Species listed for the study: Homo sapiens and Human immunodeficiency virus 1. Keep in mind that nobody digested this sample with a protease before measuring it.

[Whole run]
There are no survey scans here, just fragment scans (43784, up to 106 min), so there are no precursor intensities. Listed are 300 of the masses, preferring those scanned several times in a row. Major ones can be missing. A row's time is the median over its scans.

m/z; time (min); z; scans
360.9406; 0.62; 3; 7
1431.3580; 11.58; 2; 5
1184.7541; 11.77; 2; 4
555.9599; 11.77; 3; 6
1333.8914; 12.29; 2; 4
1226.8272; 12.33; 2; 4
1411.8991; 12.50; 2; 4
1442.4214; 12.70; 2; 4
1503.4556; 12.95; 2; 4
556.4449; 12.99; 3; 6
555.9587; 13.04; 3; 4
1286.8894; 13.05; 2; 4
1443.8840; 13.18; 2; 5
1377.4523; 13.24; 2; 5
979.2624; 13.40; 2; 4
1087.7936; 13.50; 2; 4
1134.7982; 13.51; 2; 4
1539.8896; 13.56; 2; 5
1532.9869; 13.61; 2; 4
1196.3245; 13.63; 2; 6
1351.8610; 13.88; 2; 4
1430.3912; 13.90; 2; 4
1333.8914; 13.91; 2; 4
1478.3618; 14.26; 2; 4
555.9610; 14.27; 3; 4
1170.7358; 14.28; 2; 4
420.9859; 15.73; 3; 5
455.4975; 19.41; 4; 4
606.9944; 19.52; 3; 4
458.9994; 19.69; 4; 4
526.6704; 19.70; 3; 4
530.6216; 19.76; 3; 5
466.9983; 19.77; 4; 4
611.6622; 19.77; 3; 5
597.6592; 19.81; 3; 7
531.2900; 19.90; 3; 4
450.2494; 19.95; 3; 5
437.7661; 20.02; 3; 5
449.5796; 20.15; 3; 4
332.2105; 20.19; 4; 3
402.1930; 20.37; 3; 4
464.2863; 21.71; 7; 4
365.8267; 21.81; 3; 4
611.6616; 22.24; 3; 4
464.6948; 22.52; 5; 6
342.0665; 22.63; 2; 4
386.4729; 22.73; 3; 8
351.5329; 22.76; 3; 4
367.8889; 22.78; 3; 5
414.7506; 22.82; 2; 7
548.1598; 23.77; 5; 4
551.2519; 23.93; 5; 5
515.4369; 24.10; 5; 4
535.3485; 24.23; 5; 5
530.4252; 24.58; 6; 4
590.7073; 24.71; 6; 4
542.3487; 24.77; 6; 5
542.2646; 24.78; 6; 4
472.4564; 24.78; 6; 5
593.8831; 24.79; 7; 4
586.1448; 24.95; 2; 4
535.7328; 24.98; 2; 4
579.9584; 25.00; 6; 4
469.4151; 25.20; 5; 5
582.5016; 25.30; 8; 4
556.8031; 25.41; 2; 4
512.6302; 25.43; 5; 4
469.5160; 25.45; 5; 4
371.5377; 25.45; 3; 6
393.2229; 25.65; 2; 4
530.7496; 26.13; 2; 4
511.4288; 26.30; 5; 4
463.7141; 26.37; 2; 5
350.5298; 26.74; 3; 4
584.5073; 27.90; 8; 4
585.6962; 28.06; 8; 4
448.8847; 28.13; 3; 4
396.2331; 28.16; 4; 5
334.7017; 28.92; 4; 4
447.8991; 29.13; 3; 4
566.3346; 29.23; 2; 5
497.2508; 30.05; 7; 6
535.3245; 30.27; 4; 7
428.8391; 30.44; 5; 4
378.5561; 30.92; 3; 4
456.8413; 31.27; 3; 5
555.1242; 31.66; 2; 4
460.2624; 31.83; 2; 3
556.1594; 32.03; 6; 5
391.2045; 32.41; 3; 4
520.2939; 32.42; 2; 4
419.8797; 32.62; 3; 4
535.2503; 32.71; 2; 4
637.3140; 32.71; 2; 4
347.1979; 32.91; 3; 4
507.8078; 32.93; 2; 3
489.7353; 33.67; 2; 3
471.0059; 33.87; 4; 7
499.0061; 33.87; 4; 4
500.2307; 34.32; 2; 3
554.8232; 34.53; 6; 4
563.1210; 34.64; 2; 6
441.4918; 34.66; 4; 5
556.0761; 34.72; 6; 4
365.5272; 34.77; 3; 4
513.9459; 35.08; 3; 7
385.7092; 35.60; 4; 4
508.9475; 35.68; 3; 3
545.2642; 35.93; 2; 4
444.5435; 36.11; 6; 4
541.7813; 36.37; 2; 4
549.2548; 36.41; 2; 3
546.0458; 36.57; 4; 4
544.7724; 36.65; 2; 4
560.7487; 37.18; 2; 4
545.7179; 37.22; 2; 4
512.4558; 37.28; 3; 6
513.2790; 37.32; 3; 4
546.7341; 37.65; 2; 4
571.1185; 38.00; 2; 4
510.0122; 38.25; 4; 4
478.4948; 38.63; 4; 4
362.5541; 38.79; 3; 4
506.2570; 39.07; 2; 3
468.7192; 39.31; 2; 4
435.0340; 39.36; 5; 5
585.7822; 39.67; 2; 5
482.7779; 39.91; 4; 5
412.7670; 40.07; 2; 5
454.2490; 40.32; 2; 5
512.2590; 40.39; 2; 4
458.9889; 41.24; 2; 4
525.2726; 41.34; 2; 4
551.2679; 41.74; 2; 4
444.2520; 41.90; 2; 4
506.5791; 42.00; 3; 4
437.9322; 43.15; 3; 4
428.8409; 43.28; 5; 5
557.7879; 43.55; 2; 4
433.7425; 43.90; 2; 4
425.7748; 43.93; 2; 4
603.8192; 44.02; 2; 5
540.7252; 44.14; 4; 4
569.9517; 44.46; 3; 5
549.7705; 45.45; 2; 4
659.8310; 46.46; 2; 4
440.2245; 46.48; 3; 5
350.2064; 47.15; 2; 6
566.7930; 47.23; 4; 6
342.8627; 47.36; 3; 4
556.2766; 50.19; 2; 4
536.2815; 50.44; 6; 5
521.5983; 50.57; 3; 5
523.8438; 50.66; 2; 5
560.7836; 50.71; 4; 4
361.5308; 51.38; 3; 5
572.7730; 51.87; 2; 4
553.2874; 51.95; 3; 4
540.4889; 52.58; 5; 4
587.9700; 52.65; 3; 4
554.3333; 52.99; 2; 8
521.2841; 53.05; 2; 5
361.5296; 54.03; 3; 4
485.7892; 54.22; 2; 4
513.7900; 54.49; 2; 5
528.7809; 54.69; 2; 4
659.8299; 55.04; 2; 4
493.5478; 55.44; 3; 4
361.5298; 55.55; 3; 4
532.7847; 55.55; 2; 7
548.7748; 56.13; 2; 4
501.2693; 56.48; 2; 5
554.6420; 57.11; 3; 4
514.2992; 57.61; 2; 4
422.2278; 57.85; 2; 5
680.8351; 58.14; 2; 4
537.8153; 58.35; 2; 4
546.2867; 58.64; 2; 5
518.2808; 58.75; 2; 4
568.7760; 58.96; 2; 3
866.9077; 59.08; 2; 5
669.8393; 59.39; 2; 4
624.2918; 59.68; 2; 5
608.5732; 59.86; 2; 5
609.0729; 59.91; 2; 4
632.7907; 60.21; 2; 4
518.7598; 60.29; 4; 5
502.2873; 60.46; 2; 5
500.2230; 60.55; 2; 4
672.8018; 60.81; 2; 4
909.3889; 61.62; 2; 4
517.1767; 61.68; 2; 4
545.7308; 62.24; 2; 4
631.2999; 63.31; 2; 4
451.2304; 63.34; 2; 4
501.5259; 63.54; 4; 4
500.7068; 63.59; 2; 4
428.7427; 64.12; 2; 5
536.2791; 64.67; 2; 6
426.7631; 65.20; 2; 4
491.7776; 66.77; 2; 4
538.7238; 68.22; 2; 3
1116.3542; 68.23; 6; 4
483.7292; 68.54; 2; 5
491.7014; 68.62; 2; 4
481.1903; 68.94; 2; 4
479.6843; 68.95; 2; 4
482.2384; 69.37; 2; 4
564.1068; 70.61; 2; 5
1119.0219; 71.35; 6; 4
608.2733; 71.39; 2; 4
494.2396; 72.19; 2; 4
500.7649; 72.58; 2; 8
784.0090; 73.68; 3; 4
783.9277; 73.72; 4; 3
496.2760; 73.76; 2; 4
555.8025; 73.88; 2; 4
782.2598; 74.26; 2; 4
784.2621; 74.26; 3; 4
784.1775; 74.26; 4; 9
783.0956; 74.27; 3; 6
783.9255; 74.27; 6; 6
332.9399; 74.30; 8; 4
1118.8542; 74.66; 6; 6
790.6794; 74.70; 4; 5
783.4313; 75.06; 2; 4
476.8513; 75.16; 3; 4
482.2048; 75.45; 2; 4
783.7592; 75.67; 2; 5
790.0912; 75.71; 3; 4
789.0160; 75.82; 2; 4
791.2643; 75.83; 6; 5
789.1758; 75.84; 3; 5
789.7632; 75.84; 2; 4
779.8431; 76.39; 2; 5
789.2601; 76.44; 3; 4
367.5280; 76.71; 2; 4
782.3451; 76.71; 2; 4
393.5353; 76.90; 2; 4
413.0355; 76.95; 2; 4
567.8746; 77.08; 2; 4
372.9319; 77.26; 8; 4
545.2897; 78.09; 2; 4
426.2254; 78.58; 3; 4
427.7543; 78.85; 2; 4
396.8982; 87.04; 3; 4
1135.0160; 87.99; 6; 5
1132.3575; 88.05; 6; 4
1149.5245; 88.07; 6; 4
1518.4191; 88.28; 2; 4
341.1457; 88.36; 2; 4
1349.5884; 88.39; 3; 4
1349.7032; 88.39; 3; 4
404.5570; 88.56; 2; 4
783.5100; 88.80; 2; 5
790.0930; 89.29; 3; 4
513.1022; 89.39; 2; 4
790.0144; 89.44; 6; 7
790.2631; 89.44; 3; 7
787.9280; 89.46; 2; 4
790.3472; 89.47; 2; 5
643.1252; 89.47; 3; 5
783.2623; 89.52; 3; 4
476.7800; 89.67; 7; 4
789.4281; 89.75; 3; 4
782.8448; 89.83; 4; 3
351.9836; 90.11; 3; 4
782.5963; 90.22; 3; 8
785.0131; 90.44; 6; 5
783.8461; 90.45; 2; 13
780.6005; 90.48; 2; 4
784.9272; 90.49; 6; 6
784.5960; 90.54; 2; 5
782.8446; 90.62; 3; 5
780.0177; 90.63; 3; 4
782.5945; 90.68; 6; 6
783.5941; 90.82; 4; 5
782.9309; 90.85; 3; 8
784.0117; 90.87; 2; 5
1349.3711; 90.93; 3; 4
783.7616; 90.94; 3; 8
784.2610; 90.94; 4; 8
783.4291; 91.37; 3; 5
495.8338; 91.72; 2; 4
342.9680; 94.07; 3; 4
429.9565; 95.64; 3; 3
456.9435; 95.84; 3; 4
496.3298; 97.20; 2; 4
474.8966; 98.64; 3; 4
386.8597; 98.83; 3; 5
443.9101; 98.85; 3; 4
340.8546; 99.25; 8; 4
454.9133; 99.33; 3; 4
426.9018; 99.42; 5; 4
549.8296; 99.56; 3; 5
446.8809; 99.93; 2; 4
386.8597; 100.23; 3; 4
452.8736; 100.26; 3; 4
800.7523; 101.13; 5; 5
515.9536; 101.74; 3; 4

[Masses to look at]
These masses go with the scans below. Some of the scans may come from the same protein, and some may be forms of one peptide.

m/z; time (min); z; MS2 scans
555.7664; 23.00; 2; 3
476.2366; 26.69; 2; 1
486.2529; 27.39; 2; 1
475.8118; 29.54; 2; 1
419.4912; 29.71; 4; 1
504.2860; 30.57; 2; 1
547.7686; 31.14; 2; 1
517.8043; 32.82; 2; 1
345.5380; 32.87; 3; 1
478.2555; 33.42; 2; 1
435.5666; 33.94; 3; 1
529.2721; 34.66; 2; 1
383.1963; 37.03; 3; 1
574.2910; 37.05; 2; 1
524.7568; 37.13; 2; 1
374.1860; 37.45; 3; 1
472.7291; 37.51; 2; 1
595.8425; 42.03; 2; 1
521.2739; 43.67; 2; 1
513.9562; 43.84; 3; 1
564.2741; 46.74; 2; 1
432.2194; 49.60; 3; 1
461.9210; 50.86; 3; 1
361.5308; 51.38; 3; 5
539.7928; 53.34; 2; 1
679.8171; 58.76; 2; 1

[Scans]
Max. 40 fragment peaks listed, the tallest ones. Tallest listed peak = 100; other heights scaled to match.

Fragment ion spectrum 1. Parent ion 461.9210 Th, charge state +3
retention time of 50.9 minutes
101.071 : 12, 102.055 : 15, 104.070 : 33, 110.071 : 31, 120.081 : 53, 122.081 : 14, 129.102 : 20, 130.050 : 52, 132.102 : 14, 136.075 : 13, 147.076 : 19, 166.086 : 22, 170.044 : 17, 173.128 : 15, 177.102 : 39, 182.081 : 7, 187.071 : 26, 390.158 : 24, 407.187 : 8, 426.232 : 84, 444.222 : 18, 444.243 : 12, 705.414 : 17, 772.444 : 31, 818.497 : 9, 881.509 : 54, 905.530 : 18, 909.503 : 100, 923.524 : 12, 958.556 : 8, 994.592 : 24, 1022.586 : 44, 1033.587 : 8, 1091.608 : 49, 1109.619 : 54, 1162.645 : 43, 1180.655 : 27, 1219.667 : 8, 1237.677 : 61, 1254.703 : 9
Best match: GFQGRLLHLSAGQ (almost certain, 99%)
Identified fragments:
147.076  y_1
772.444  b_7
909.503  b_8
1022.586  b_9
1109.619  b_10
1180.655  b_11
1237.677  b_12
130.050  y_1-NH3
187.071  y_2-NH3
1033.587  y_10-H2O
1091.608  b_10-H2O
1162.645  b_11-H2O
1219.667  b_12-H2O
177.102  a_2
881.509  a_8
994.592  a_9
101.071  Imm-Q
110.071  Imm-H
120.081  Imm-F

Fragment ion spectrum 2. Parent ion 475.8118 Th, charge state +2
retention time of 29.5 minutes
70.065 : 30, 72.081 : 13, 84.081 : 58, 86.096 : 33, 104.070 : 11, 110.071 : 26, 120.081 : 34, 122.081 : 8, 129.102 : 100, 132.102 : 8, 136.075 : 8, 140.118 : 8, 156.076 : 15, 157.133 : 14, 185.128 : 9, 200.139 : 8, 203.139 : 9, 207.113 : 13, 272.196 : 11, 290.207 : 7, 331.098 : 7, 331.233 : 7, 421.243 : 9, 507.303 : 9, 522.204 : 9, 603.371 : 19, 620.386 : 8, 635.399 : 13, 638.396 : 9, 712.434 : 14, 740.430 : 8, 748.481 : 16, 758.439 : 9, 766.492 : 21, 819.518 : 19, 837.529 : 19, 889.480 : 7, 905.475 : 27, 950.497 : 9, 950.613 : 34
Best match: LAKGHIKAL (almost certain, 99%)
Identified fragments:
132.102  y_1
203.139  y_2
331.233  y_3
638.396  y_6
766.492  y_7
837.529  y_8
185.128  b_2
507.303  b_5
620.386  b_6
748.481  b_7
819.518  b_8
157.133  a_2
950.613  precursor
84.081  Imm-K-NH3
86.096  Imm-L/I
110.071  Imm-H

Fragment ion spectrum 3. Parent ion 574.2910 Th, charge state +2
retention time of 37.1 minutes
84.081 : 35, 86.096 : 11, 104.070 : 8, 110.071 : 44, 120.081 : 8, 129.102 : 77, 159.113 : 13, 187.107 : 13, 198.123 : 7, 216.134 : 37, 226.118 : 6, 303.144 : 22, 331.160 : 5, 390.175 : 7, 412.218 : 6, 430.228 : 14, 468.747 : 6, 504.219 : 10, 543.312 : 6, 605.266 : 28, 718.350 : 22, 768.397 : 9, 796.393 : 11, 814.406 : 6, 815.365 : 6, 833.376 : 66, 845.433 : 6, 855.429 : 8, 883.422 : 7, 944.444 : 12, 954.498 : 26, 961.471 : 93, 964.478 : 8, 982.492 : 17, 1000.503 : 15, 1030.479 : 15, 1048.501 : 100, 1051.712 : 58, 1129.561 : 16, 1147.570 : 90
Best match: VSKDLTNSHF (almost certain, 99%)
Identified fragments:
303.144  y_2
390.175  y_3
504.219  y_4
605.266  y_5
718.350  y_6
833.376  y_7
961.471  y_8
1048.501  y_9
187.107  b_2
430.228  b_4
543.312  b_5
845.433  b_8
982.492  b_9
815.365  y_7-H2O
944.444  y_8-NH3
412.218  b_4-H2O
964.478  b_9-H2O
159.113  a_2
954.498  a_9
1147.570  precursor
198.123  int. SK-H2O
216.134  int. SK
331.160  int. SKD
84.081  Imm-K-NH3
86.096  Imm-L/I
110.071  Imm-H
120.081  Imm-F

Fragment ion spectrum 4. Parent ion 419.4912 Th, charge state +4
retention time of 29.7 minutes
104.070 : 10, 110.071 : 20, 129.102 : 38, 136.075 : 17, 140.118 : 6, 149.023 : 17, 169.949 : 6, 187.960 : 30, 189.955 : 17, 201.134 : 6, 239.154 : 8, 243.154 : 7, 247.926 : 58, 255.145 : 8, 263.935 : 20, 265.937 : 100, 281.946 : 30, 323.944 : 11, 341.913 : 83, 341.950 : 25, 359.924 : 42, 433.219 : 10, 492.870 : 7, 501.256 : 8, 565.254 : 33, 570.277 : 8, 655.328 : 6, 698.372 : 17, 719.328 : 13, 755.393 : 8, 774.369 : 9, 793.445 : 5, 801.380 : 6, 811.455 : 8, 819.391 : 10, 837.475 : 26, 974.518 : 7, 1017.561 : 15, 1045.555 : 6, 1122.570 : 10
Best match: RFEHKLYAQVKQK (highly likely, 90%)
Identified fragments:
433.219  b_3
570.277  b_4
698.372  b_5
811.455  b_6
974.518  b_7
1045.555  b_8
129.102  y_1-H2O
243.154  y_4-NH3(2+)
793.445  b_6-H2O
1017.561  a_8
110.071  Imm-H
136.075  Imm-Y

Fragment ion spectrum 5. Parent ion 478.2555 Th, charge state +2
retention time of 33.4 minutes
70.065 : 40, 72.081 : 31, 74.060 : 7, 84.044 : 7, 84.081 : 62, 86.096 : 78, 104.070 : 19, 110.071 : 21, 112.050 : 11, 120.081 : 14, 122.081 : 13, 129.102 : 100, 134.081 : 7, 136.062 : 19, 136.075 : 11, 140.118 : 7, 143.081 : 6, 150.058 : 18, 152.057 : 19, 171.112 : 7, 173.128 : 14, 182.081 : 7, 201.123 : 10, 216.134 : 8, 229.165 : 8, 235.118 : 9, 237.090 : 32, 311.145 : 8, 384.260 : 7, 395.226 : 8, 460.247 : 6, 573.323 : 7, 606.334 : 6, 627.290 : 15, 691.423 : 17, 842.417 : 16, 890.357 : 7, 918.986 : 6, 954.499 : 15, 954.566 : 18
Best match: LSKPHGVSM (almost certain, 99%)
Identified fragments:
150.058  y_1
237.090  y_2
627.290  y_6
842.417  y_8
201.123  b_2
173.128  a_2
70.065  Imm-P
72.081  Imm-V
84.081  Imm-K-NH3
86.096  Imm-L/I
110.071  Imm-H

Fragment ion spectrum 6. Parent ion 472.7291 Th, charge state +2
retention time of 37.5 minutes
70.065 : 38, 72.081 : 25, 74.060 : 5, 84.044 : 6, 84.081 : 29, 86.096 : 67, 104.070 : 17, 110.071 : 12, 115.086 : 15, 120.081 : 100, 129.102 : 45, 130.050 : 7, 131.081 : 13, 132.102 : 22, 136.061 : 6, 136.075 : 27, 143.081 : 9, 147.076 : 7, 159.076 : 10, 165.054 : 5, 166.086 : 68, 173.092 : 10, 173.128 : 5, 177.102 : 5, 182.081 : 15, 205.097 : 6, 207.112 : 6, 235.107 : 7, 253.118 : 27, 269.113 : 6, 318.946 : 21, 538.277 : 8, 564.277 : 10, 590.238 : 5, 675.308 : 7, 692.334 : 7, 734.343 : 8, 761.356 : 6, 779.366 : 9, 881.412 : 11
Best match: FGKTSGNSF (highly likely, 90%)
Identified fragments:
166.086  y_1
253.118  y_2
205.097  b_2
692.334  b_7
779.366  b_8
235.107  y_2-H2O
675.308  b_7-NH3
761.356  b_8-H2O
177.102  a_2
74.060  Imm-T
84.081  Imm-K-NH3
120.081  Imm-F

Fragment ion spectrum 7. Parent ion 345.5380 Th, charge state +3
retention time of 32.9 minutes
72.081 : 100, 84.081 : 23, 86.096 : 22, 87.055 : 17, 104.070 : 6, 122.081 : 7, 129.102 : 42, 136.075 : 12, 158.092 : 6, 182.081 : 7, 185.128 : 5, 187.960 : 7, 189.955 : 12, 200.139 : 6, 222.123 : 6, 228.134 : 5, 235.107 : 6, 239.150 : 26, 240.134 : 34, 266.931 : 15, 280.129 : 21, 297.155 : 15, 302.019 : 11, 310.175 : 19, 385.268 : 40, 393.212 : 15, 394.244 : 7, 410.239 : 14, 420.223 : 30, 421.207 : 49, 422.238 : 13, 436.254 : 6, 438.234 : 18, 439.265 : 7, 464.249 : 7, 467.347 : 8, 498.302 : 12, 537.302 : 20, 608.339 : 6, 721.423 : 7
Best match: NAKLAVQKY (almost certain, 99%)
Identified fragments:
182.081  y_1
310.175  y_2
438.234  y_3
537.302  y_4
608.339  y_5
721.423  y_6
498.302  b_5
420.223  y_3-H2O
421.207  y_3-NH3
297.155  b_3-NH3
410.239  b_4-NH3
87.055  a_1
158.092  a_2
185.128  int. LA
200.139  int. AK
228.134  int. VQ
72.081  Imm-V
84.081  Imm-K-NH3
86.096  Imm-L/I
136.075  Imm-Y

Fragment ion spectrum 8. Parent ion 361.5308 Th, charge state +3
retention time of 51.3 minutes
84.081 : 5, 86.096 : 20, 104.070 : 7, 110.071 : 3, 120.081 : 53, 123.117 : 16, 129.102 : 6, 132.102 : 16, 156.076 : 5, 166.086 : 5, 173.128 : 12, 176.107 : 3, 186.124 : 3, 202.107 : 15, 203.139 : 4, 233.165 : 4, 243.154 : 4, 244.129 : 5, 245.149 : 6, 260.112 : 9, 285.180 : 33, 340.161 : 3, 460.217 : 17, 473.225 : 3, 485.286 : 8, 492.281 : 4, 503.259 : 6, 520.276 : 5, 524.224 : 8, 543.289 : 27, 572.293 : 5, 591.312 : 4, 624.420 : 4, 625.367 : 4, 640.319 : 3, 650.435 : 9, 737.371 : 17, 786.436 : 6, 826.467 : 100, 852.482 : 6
Best match: unidentified

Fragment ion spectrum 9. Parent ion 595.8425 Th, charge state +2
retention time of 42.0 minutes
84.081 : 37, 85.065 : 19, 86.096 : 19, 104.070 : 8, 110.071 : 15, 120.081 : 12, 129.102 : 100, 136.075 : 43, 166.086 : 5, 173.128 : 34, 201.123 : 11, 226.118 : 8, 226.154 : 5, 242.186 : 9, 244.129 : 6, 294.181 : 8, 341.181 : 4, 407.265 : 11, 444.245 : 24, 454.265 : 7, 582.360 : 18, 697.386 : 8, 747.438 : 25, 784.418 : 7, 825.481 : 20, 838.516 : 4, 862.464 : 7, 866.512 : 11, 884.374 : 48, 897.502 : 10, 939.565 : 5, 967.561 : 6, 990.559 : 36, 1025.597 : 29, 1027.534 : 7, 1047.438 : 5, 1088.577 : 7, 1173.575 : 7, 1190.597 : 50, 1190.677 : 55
Best match: SIKDPKDLKF (almost certain, 99%)
Identified fragments:
166.086  y_1
294.181  y_2
407.265  y_3
747.438  y_6
862.464  y_7
990.559  y_8
201.123  b_2
444.245  b_4
784.418  b_7
897.502  b_8
1025.597  b_9
173.128  a_2
1190.677  precursor
341.181  int. KDP
454.265  int. IKDP
582.360  int. PKDLK
84.081  Imm-K-NH3
86.096  Imm-L/I
120.081  Imm-F

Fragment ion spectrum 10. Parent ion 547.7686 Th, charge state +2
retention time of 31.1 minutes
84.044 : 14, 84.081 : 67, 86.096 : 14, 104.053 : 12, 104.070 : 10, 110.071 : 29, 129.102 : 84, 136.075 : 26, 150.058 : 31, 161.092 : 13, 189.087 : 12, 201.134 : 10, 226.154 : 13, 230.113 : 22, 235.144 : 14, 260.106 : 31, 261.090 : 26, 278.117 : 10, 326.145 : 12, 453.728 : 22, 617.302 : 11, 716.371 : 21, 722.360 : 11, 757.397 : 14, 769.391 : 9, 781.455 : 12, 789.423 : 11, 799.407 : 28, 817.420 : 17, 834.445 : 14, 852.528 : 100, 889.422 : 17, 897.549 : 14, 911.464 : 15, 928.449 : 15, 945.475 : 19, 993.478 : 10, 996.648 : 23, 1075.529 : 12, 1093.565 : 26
Best match: TSHKYVTQM (almost certain, 99%)
Identified fragments:
150.058  y_1
278.117  y_2
769.391  y_6
453.728  y_7(2+)
993.478  y_8
189.087  b_2
326.145  b_3
617.302  b_5
716.371  b_6
817.420  b_7
945.475  b_8
260.106  y_2-H2O
261.090  y_2-NH3
889.422  y_7-NH3
799.407  b_7-H2O
928.449  b_8-NH3
161.092  a_2
789.423  a_7
84.044  Imm-Q-NH3
84.081  Imm-K-NH3
104.053  Imm-M
110.071  Imm-H
136.075  Imm-Y

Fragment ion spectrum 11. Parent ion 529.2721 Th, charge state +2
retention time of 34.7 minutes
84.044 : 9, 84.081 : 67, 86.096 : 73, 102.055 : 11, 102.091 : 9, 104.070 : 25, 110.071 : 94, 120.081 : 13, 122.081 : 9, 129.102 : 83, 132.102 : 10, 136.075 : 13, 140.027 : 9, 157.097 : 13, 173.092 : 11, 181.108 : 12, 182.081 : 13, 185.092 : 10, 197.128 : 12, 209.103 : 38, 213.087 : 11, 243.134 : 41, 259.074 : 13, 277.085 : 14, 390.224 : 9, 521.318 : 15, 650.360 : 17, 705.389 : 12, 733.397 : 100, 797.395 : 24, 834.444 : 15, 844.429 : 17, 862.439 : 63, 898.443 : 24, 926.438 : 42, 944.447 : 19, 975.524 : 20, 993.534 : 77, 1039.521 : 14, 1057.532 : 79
Best match: HAKAIEM(ox)EL (almost certain, 99%)
Identified fragments:
132.102  y_1
209.103  b_2
521.318  b_5
650.360  b_6
797.395  b_7
926.438  b_8
243.134  y_2-H2O
390.224  b_4-H2O
733.397  b_7-CH4SO
862.439  b_8-CH4SO
181.108  a_2
898.443  a_8
1057.532  precursor
84.044  Imm-E-H2O
84.081  Imm-K-NH3
86.096  Imm-L/I
102.055  Imm-E
110.071  Imm-H

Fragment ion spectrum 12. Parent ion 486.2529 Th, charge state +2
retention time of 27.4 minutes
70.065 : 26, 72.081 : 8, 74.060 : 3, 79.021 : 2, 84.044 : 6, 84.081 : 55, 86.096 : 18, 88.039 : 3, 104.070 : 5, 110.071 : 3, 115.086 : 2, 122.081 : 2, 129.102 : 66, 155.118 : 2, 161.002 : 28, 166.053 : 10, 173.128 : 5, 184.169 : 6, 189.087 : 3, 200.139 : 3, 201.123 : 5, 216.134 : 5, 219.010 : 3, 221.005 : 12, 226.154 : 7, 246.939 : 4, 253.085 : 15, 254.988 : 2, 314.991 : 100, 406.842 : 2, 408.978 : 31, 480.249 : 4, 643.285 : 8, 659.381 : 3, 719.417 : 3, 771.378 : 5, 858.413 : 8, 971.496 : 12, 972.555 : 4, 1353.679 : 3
Against scan 5, the neutral mass is about 15.99 Da heavier. The peaks in common include scan 5's b_2. Shifted by that mass: that scan's y_1 to 166.053, y_2 to 253.085, y_6 to 643.285, y_8 to 858.413.
Best match: LSKPHGVSM(ox) (almost certain, 99%)
Identified fragments:
166.053  y_1
253.085  y_2
643.285  y_6
771.378  y_7
858.413  y_8
201.123  b_2
719.417  b_7
189.087  y_2-CH4SO
173.128  a_2
971.496  precursor
70.065  Imm-P
72.081  Imm-V
84.081  Imm-K-NH3
86.096  Imm-L/I
110.071  Imm-H

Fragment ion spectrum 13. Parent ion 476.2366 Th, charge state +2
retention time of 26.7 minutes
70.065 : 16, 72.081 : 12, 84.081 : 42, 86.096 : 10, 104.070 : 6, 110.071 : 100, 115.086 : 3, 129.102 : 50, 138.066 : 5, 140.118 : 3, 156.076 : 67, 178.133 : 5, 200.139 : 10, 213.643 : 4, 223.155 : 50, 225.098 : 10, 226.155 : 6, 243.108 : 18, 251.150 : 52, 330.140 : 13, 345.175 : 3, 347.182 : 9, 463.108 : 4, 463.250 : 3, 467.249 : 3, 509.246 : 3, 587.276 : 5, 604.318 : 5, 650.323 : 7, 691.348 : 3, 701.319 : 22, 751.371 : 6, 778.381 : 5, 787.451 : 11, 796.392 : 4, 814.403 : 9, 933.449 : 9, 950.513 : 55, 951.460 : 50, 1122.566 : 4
Best match: HLNGSISSH (almost certain, 99%)
Identified fragments:
156.076  y_1
243.108  y_2
330.140  y_3
587.276  y_6
701.319  y_7
814.403  y_8
251.150  b_2
509.246  b_5
796.392  b_8
138.066  y_1-H2O
225.098  y_2-H2O
347.182  b_3-H2O
604.318  b_6-H2O
691.348  b_7-H2O
778.381  b_8-H2O
223.155  a_2
951.460  precursor
345.175  int. GSIS
86.096  Imm-L/I
110.071  Imm-H

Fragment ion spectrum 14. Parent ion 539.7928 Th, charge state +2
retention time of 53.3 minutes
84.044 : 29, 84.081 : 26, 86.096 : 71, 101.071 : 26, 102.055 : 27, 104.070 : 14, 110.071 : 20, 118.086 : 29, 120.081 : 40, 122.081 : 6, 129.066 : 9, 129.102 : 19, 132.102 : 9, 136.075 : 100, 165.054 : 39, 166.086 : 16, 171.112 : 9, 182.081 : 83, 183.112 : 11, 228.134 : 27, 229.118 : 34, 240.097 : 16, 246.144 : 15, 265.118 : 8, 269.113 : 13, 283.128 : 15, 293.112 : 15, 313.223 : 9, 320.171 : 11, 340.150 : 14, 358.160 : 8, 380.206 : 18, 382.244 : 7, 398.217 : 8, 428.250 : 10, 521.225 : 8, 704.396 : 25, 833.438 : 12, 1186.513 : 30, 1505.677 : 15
Best match: KAIDIYEQV (almost certain, 99%)
Identified fragments:
118.086  y_1
246.144  y_2
313.223  b_3
428.250  b_4
704.396  b_6
833.438  b_7
228.134  y_2-H2O
229.118  y_2-NH3
358.160  y_3-NH3
521.225  y_4-NH3
183.112  b_2-NH3
84.044  Imm-E-H2O
84.081  Imm-K-NH3
86.096  Imm-L/I
101.071  Imm-Q
102.055  Imm-E
136.075  Imm-Y

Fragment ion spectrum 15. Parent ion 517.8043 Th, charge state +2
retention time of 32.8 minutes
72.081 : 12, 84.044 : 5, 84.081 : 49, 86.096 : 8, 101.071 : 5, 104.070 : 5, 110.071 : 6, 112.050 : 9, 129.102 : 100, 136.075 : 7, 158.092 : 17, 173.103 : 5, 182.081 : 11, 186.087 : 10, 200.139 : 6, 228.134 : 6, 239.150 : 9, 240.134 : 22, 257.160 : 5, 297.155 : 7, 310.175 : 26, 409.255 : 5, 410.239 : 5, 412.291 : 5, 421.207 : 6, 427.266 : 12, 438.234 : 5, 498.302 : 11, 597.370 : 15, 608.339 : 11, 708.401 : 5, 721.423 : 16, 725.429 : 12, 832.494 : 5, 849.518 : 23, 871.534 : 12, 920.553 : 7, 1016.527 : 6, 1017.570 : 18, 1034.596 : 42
The same neutral mass as scan 7, at another charge and at about the same time. Recurring here: scan 7's b_5, y_1, y_2, y_3, y_5 and y_6.
Best match: NAKLAVQKY (almost certain, 99%)
Identified fragments:
182.081  y_1
310.175  y_2
438.234  y_3
608.339  y_5
721.423  y_6
849.518  y_7
920.553  y_8
186.087  b_2
427.266  b_4
498.302  b_5
597.370  b_6
725.429  b_7
421.207  y_3-NH3
832.494  y_7-NH3
297.155  b_3-NH3
409.255  b_4-H2O
410.239  b_4-NH3
708.401  b_7-NH3
158.092  a_2
1034.596  precursor
200.139  int. AK
228.134  int. VQ
257.160  int. QK
412.291  int. KLAV
72.081  Imm-V
84.044  Imm-Q-NH3
84.081  Imm-K-NH3
86.096  Imm-L/I
101.071  Imm-Q
136.075  Imm-Y

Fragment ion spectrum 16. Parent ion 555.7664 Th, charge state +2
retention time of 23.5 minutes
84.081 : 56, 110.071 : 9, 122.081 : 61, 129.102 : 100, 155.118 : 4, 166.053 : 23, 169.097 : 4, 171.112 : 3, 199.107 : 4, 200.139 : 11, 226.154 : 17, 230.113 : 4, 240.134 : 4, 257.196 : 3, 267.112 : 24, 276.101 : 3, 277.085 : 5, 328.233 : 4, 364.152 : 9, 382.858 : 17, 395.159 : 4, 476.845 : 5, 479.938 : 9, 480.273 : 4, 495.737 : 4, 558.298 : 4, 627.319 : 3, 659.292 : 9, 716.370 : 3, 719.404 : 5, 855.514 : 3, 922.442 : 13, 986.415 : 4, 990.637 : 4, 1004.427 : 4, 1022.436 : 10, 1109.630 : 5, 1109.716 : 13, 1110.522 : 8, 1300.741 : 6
Best match: TSHKYVTQM(ox) (highly likely, 90%)
Identified fragments:
166.053  y_1
395.159  y_3
922.442  y_7
716.370  b_6
230.113  y_2-CH4SO
276.101  y_2-H2O
277.085  y_2-NH3
1110.522  precursor
84.081  Imm-K-NH3
110.071  Imm-H

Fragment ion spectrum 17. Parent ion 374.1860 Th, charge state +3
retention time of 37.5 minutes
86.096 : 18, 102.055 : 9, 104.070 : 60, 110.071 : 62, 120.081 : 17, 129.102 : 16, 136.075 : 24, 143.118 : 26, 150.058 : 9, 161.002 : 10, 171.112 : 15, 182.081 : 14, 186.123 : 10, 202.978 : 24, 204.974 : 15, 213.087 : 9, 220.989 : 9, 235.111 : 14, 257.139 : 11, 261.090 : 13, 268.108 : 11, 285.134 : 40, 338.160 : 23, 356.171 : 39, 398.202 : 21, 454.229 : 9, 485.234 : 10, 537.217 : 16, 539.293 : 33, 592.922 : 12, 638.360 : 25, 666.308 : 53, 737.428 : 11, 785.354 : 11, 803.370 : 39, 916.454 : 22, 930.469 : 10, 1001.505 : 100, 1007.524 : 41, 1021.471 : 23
Best match: VAFHPDGKSY (almost certain, 99%)
Identified fragments:
182.081  y_1
454.229  y_4
285.134  y_5(2+)
666.308  y_6
803.370  y_7
1021.471  y_9
171.112  b_2
785.354  y_7-H2O
143.118  a_2
356.171  int. AFH
398.202  int. PDGK
485.234  int. PDGKS
110.071  Imm-H
120.081  Imm-F
136.075  Imm-Y

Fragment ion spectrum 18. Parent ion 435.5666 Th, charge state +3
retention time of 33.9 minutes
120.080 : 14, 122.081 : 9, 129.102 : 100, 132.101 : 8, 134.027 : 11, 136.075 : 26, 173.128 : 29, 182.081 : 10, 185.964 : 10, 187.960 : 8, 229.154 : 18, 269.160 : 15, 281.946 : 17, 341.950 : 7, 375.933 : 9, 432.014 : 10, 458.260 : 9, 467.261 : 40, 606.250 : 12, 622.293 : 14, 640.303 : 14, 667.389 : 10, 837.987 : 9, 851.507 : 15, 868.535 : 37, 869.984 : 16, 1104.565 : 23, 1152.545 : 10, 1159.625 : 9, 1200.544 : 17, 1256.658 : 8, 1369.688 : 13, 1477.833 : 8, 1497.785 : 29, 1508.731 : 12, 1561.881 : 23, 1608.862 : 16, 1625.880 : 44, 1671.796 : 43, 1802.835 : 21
Best match: SIKEIKTDAHY (highly likely, 90%)
Identified fragments:
182.081  y_1
606.250  y_5
1104.565  y_9
458.260  b_4
173.128  a_2
136.075  Imm-Y

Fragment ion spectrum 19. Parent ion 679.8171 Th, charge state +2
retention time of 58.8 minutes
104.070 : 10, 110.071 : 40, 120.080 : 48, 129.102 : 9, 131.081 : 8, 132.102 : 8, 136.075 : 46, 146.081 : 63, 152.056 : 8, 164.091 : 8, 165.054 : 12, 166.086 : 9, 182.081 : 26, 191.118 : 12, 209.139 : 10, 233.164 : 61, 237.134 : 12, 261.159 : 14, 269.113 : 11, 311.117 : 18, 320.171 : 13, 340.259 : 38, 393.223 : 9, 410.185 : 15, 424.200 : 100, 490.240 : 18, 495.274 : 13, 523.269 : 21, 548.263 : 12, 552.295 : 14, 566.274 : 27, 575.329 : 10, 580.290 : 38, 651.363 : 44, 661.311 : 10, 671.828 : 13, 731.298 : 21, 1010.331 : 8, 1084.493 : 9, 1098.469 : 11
Best match: FIYAIHDETSY (highly likely, 90%)
Identified fragments:
182.081  y_1
269.113  y_2
1098.469  y_9
261.159  b_2
233.164  a_2
110.071  Imm-H
120.080  Imm-F
136.075  Imm-Y

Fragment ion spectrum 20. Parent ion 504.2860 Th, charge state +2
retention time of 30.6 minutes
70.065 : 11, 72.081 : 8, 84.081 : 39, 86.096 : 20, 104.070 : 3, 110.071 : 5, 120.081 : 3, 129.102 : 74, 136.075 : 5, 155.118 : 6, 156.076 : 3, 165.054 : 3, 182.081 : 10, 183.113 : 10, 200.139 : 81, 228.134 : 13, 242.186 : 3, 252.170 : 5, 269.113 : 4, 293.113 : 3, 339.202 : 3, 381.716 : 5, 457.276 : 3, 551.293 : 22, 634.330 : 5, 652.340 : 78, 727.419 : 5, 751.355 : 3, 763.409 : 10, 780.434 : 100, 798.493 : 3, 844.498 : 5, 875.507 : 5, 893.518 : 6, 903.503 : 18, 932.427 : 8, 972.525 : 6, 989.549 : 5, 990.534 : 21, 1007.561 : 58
Best match: NIKTGGRVY (almost certain, 99%)
Identified fragments:
182.081  y_1
551.293  y_5
652.340  y_6
780.434  y_7
893.518  y_8
228.134  b_2
457.276  b_4
727.419  b_7
634.330  y_6-H2O
763.409  y_7-NH3
381.716  y_7-H2O(2+)
875.507  y_8-H2O
339.202  b_3-NH3
200.139  a_2
1007.561  precursor
242.186  int. IK
72.081  Imm-V
84.081  Imm-K-NH3
86.096  Imm-L/I
136.075  Imm-Y

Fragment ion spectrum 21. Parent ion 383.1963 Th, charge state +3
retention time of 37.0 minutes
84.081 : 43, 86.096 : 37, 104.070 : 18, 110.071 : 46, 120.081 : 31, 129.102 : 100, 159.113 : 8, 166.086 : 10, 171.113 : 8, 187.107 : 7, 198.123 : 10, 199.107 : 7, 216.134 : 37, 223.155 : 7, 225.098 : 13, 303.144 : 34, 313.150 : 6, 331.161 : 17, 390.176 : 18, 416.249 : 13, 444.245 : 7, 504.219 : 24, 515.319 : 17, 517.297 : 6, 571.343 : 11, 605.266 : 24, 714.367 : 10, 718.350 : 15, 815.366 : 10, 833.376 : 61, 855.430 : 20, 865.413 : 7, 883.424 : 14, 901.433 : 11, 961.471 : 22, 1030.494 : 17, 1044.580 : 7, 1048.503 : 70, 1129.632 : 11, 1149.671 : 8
The same neutral mass as scan 3, at another charge and at about the same time. The peaks in common include that scan's y_2, y_3, y_4, y_5, y_6, y_7, y_8 and y_9.
Best match: VSKDLTNSHF (almost certain, 99%)
Identified fragments:
166.086  y_1
303.144  y_2
390.176  y_3
504.219  y_4
605.266  y_5
718.350  y_6
833.376  y_7
961.471  y_8
1048.503  y_9
187.107  b_2
815.366  y_7-H2O
1030.494  y_9-H2O
159.113  a_2
198.123  int. SK-H2O
216.134  int. SK
225.098  int. SH
313.150  int. SKD-H2O
331.161  int. SKD
444.245  int. SKDL
84.081  Imm-K-NH3
86.096  Imm-L/I
110.071  Imm-H
120.081  Imm-F

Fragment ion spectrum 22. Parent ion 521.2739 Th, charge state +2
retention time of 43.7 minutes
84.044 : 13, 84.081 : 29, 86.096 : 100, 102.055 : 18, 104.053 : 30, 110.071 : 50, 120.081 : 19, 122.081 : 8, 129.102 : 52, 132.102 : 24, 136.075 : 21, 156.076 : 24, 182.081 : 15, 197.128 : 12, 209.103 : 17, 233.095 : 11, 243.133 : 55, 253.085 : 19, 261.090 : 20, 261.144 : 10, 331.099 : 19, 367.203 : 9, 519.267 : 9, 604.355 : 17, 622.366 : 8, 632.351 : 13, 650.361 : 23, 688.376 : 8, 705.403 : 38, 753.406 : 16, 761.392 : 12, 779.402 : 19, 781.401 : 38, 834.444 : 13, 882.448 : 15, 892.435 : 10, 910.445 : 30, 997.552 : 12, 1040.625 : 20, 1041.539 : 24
Against scan 11, the neutral mass is about 16.00 Da lighter. Shared peaks include scan 11's b_2, b_6 and y_1. Shifted by that mass: that scan's b_7 to 781.401, b_8 to 910.445.
Best match: HAKAIEMEL (almost certain, 99%)
Identified fragments:
132.102  y_1
261.144  y_2
209.103  b_2
650.361  b_6
781.401  b_7
910.445  b_8
243.133  y_2-H2O
632.351  b_6-H2O
892.435  b_8-H2O
622.366  a_6
753.406  a_7
882.448  a_8
1041.539  precursor
233.095  int. EM-CO
261.090  int. EM
84.044  Imm-E-H2O
84.081  Imm-K-NH3
86.096  Imm-L/I
102.055  Imm-E
104.053  Imm-M
110.071  Imm-H

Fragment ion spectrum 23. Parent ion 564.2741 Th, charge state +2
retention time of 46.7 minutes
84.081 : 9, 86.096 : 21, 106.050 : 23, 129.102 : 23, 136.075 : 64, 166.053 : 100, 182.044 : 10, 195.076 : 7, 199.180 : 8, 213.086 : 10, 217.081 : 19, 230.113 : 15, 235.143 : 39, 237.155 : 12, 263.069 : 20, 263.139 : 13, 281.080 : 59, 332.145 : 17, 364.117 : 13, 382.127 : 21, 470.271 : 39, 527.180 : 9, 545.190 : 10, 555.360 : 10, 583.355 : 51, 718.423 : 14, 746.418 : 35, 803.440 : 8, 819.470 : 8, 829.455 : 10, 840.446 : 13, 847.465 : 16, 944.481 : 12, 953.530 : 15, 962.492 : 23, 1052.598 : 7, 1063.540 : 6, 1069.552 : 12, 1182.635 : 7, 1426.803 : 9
Best match: RAIEIYTDM(ox) (almost certain, 99%)
Identified fragments:
166.053  y_1
281.080  y_2
382.127  y_3
545.190  y_4
470.271  b_4
583.355  b_5
746.418  b_6
847.465  b_7
962.492  b_8
217.081  y_2-CH4SO
263.069  y_2-H2O
364.117  y_3-H2O
527.180  y_4-H2O
829.455  b_7-H2O
944.481  b_8-H2O
555.360  a_5
718.423  a_6
819.470  a_7
86.096  Imm-L/I
136.075  Imm-Y

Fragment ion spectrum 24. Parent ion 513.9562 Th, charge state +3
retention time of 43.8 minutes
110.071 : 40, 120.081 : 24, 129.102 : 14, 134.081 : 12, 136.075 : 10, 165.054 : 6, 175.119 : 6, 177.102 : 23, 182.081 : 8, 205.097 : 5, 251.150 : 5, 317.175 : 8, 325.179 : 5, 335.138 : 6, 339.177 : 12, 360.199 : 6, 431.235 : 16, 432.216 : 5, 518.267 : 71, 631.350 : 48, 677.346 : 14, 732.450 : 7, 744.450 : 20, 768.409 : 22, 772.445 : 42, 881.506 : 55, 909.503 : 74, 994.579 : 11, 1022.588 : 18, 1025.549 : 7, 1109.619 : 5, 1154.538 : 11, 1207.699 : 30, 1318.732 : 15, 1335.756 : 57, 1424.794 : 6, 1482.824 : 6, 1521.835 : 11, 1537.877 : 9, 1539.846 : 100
Relative to scan 1, the neutral mass is about 156.11 Da heavier. The peaks in common include that scan's b_7, b_8, b_9 and b_10.
Best match: GFQGRLLHLSAGQR (almost certain, 99%)
Identified fragments:
175.119  y_1
360.199  y_3
431.235  y_4
518.267  y_5
631.350  y_6
768.409  y_7
994.579  y_9
1207.699  y_11
1335.756  y_12
1482.824  y_13
205.097  b_2
772.445  b_7
909.503  b_8
1022.588  b_9
1109.619  b_10
1318.732  y_12-NH3
177.102  a_2
744.450  a_7
881.506  a_8
1539.846  precursor
251.150  int. LH
110.071  Imm-H
120.081  Imm-F

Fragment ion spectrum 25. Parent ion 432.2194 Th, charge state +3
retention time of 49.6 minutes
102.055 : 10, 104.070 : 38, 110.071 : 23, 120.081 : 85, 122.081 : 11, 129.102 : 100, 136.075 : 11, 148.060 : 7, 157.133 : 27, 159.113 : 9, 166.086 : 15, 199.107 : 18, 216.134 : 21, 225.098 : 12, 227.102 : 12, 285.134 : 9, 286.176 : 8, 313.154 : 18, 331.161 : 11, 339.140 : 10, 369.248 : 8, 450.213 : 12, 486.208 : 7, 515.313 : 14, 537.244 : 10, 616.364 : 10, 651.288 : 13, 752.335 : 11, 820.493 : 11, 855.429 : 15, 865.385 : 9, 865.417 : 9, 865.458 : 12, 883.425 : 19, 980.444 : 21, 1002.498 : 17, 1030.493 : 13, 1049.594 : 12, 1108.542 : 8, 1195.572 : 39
Against scan 3, this peptide measures about 147.07 Da heavier. Shifted by that mass: scan 3's y_2 to 450.213 (y_3 here), y_3 to 537.244 (y_4 here), y_4 to 651.288 (y_5 here), y_5 to 752.335 (y_6 here), y_6 to 865.417 (y_7 here).
Best match: VSKDLTNSHFF (almost certain, 99%)
Identified fragments:
166.086  y_1
313.154  y_2
450.213  y_3
537.244  y_4
651.288  y_5
752.335  y_6
865.417  y_7
980.444  y_8
1108.542  y_9
1195.572  y_10
159.113  a_2
331.161  int. SKD
339.140  int. NSH
486.208  int. NSHF
110.071  Imm-H
120.081  Imm-F

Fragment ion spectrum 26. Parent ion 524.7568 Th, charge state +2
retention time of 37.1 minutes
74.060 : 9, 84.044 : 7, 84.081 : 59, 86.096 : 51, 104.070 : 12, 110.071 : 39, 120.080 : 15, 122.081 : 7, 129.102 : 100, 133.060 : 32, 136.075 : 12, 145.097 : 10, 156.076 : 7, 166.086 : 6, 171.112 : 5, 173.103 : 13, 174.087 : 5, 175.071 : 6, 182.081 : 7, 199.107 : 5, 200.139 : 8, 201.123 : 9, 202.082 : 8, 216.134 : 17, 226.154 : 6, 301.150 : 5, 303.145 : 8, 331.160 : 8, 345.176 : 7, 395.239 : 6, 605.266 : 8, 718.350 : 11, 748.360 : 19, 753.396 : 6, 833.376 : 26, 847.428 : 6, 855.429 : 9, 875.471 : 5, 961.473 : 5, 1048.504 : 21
Compared with scan 21, the neutral mass is about 99.07 Da lighter. Recurring here: that scan's y_1, y_2, y_5, y_6, y_7 and y_8.
Best match: SKDLTNSHF (almost certain, 99%)
Identified fragments:
166.086  y_1
303.145  y_2
605.266  y_5
718.350  y_6
833.376  y_7
961.473  y_8
216.134  b_2
331.160  b_3
199.107  b_2-NH3
1048.504  precursor
74.060  Imm-T
84.081  Imm-K-NH3
86.096  Imm-L/I
110.071  Imm-H
120.080  Imm-F

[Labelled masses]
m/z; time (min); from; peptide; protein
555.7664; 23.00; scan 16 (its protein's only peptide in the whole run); TSHKYVTQM(ox); MBNL1 (rests on one peptide)
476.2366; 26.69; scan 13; HLNGSISSH; MAPDA
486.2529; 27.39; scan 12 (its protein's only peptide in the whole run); LSKPHGVSM(ox); ZNF33A (rests on one peptide)
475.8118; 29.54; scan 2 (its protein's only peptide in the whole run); LAKGHIKAL; EXOC1 (rests on one peptide)
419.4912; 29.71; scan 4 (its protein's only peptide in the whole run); RFEHKLYAQVKQK; ARIH1 (rests on one peptide)
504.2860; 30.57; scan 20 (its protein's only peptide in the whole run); NIKTGGRVY; FIP1L1 (rests on one peptide)
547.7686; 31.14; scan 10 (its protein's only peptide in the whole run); TSHKYVTQM; MBNL1 (rests on one peptide)
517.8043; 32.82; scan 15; NAKLAVQKY; NAPA
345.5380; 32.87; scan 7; NAKLAVQKY; NAPA
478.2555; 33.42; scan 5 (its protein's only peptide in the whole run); LSKPHGVSM; ZNF33A (rests on one peptide)
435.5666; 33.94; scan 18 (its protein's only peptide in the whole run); SIKEIKTDAHY; TUBGCP5 (rests on one peptide)
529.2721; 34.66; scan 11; HAKAIEM(ox)EL; DCTN1
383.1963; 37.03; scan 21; VSKDLTNSHF; RRP8
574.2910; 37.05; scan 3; VSKDLTNSHF; RRP8
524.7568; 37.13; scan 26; SKDLTNSHF; RRP8
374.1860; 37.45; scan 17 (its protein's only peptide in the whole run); VAFHPDGKSY; EIF3I (rests on one peptide)
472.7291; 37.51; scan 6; FGKTSGNSF; BRCA2
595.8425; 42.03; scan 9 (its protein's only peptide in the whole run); SIKDPKDLKF; HSD17B4 (rests on one peptide)
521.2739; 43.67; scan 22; HAKAIEMEL; DCTN1
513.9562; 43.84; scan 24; GFQGRLLHLSAGQR; TNFSF9
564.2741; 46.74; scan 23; RAIEIYTDM(ox); NAPA
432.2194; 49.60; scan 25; VSKDLTNSHFF; RRP8
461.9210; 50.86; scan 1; GFQGRLLHLSAGQ; TNFSF9
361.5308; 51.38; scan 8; unknown; -
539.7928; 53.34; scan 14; KAIDIYEQV; NAPA
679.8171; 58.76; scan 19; FIYAIHDETSY; BRCA2

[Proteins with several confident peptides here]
- Scans 1 and 24: 2 peptides of Tumor necrosis factor ligand superfamily member 9 (TNFSF9, P41273). These scans cover residues 198-211 of its 254 residues.
- Scans 3, 21, 25 and 26: 3 peptides of Ribosomal RNA-processing protein 8 (RRP8, O43159). These scans cover residues 415-425 of its 456 residues.
- Scans 6 and 19: 2 peptides of Breast cancer type 2 susceptibility protein (BRCA2, P51587). These scans cover residues 266-274 and 590-600 of its 3418 residues.
- Scans 7, 14, 15 and 23: 3 peptides of Alpha-soluble NSF attachment protein (NAPA, P54920). These scans cover residues 106-114, 180-188 and 220-228 of its 295 residues.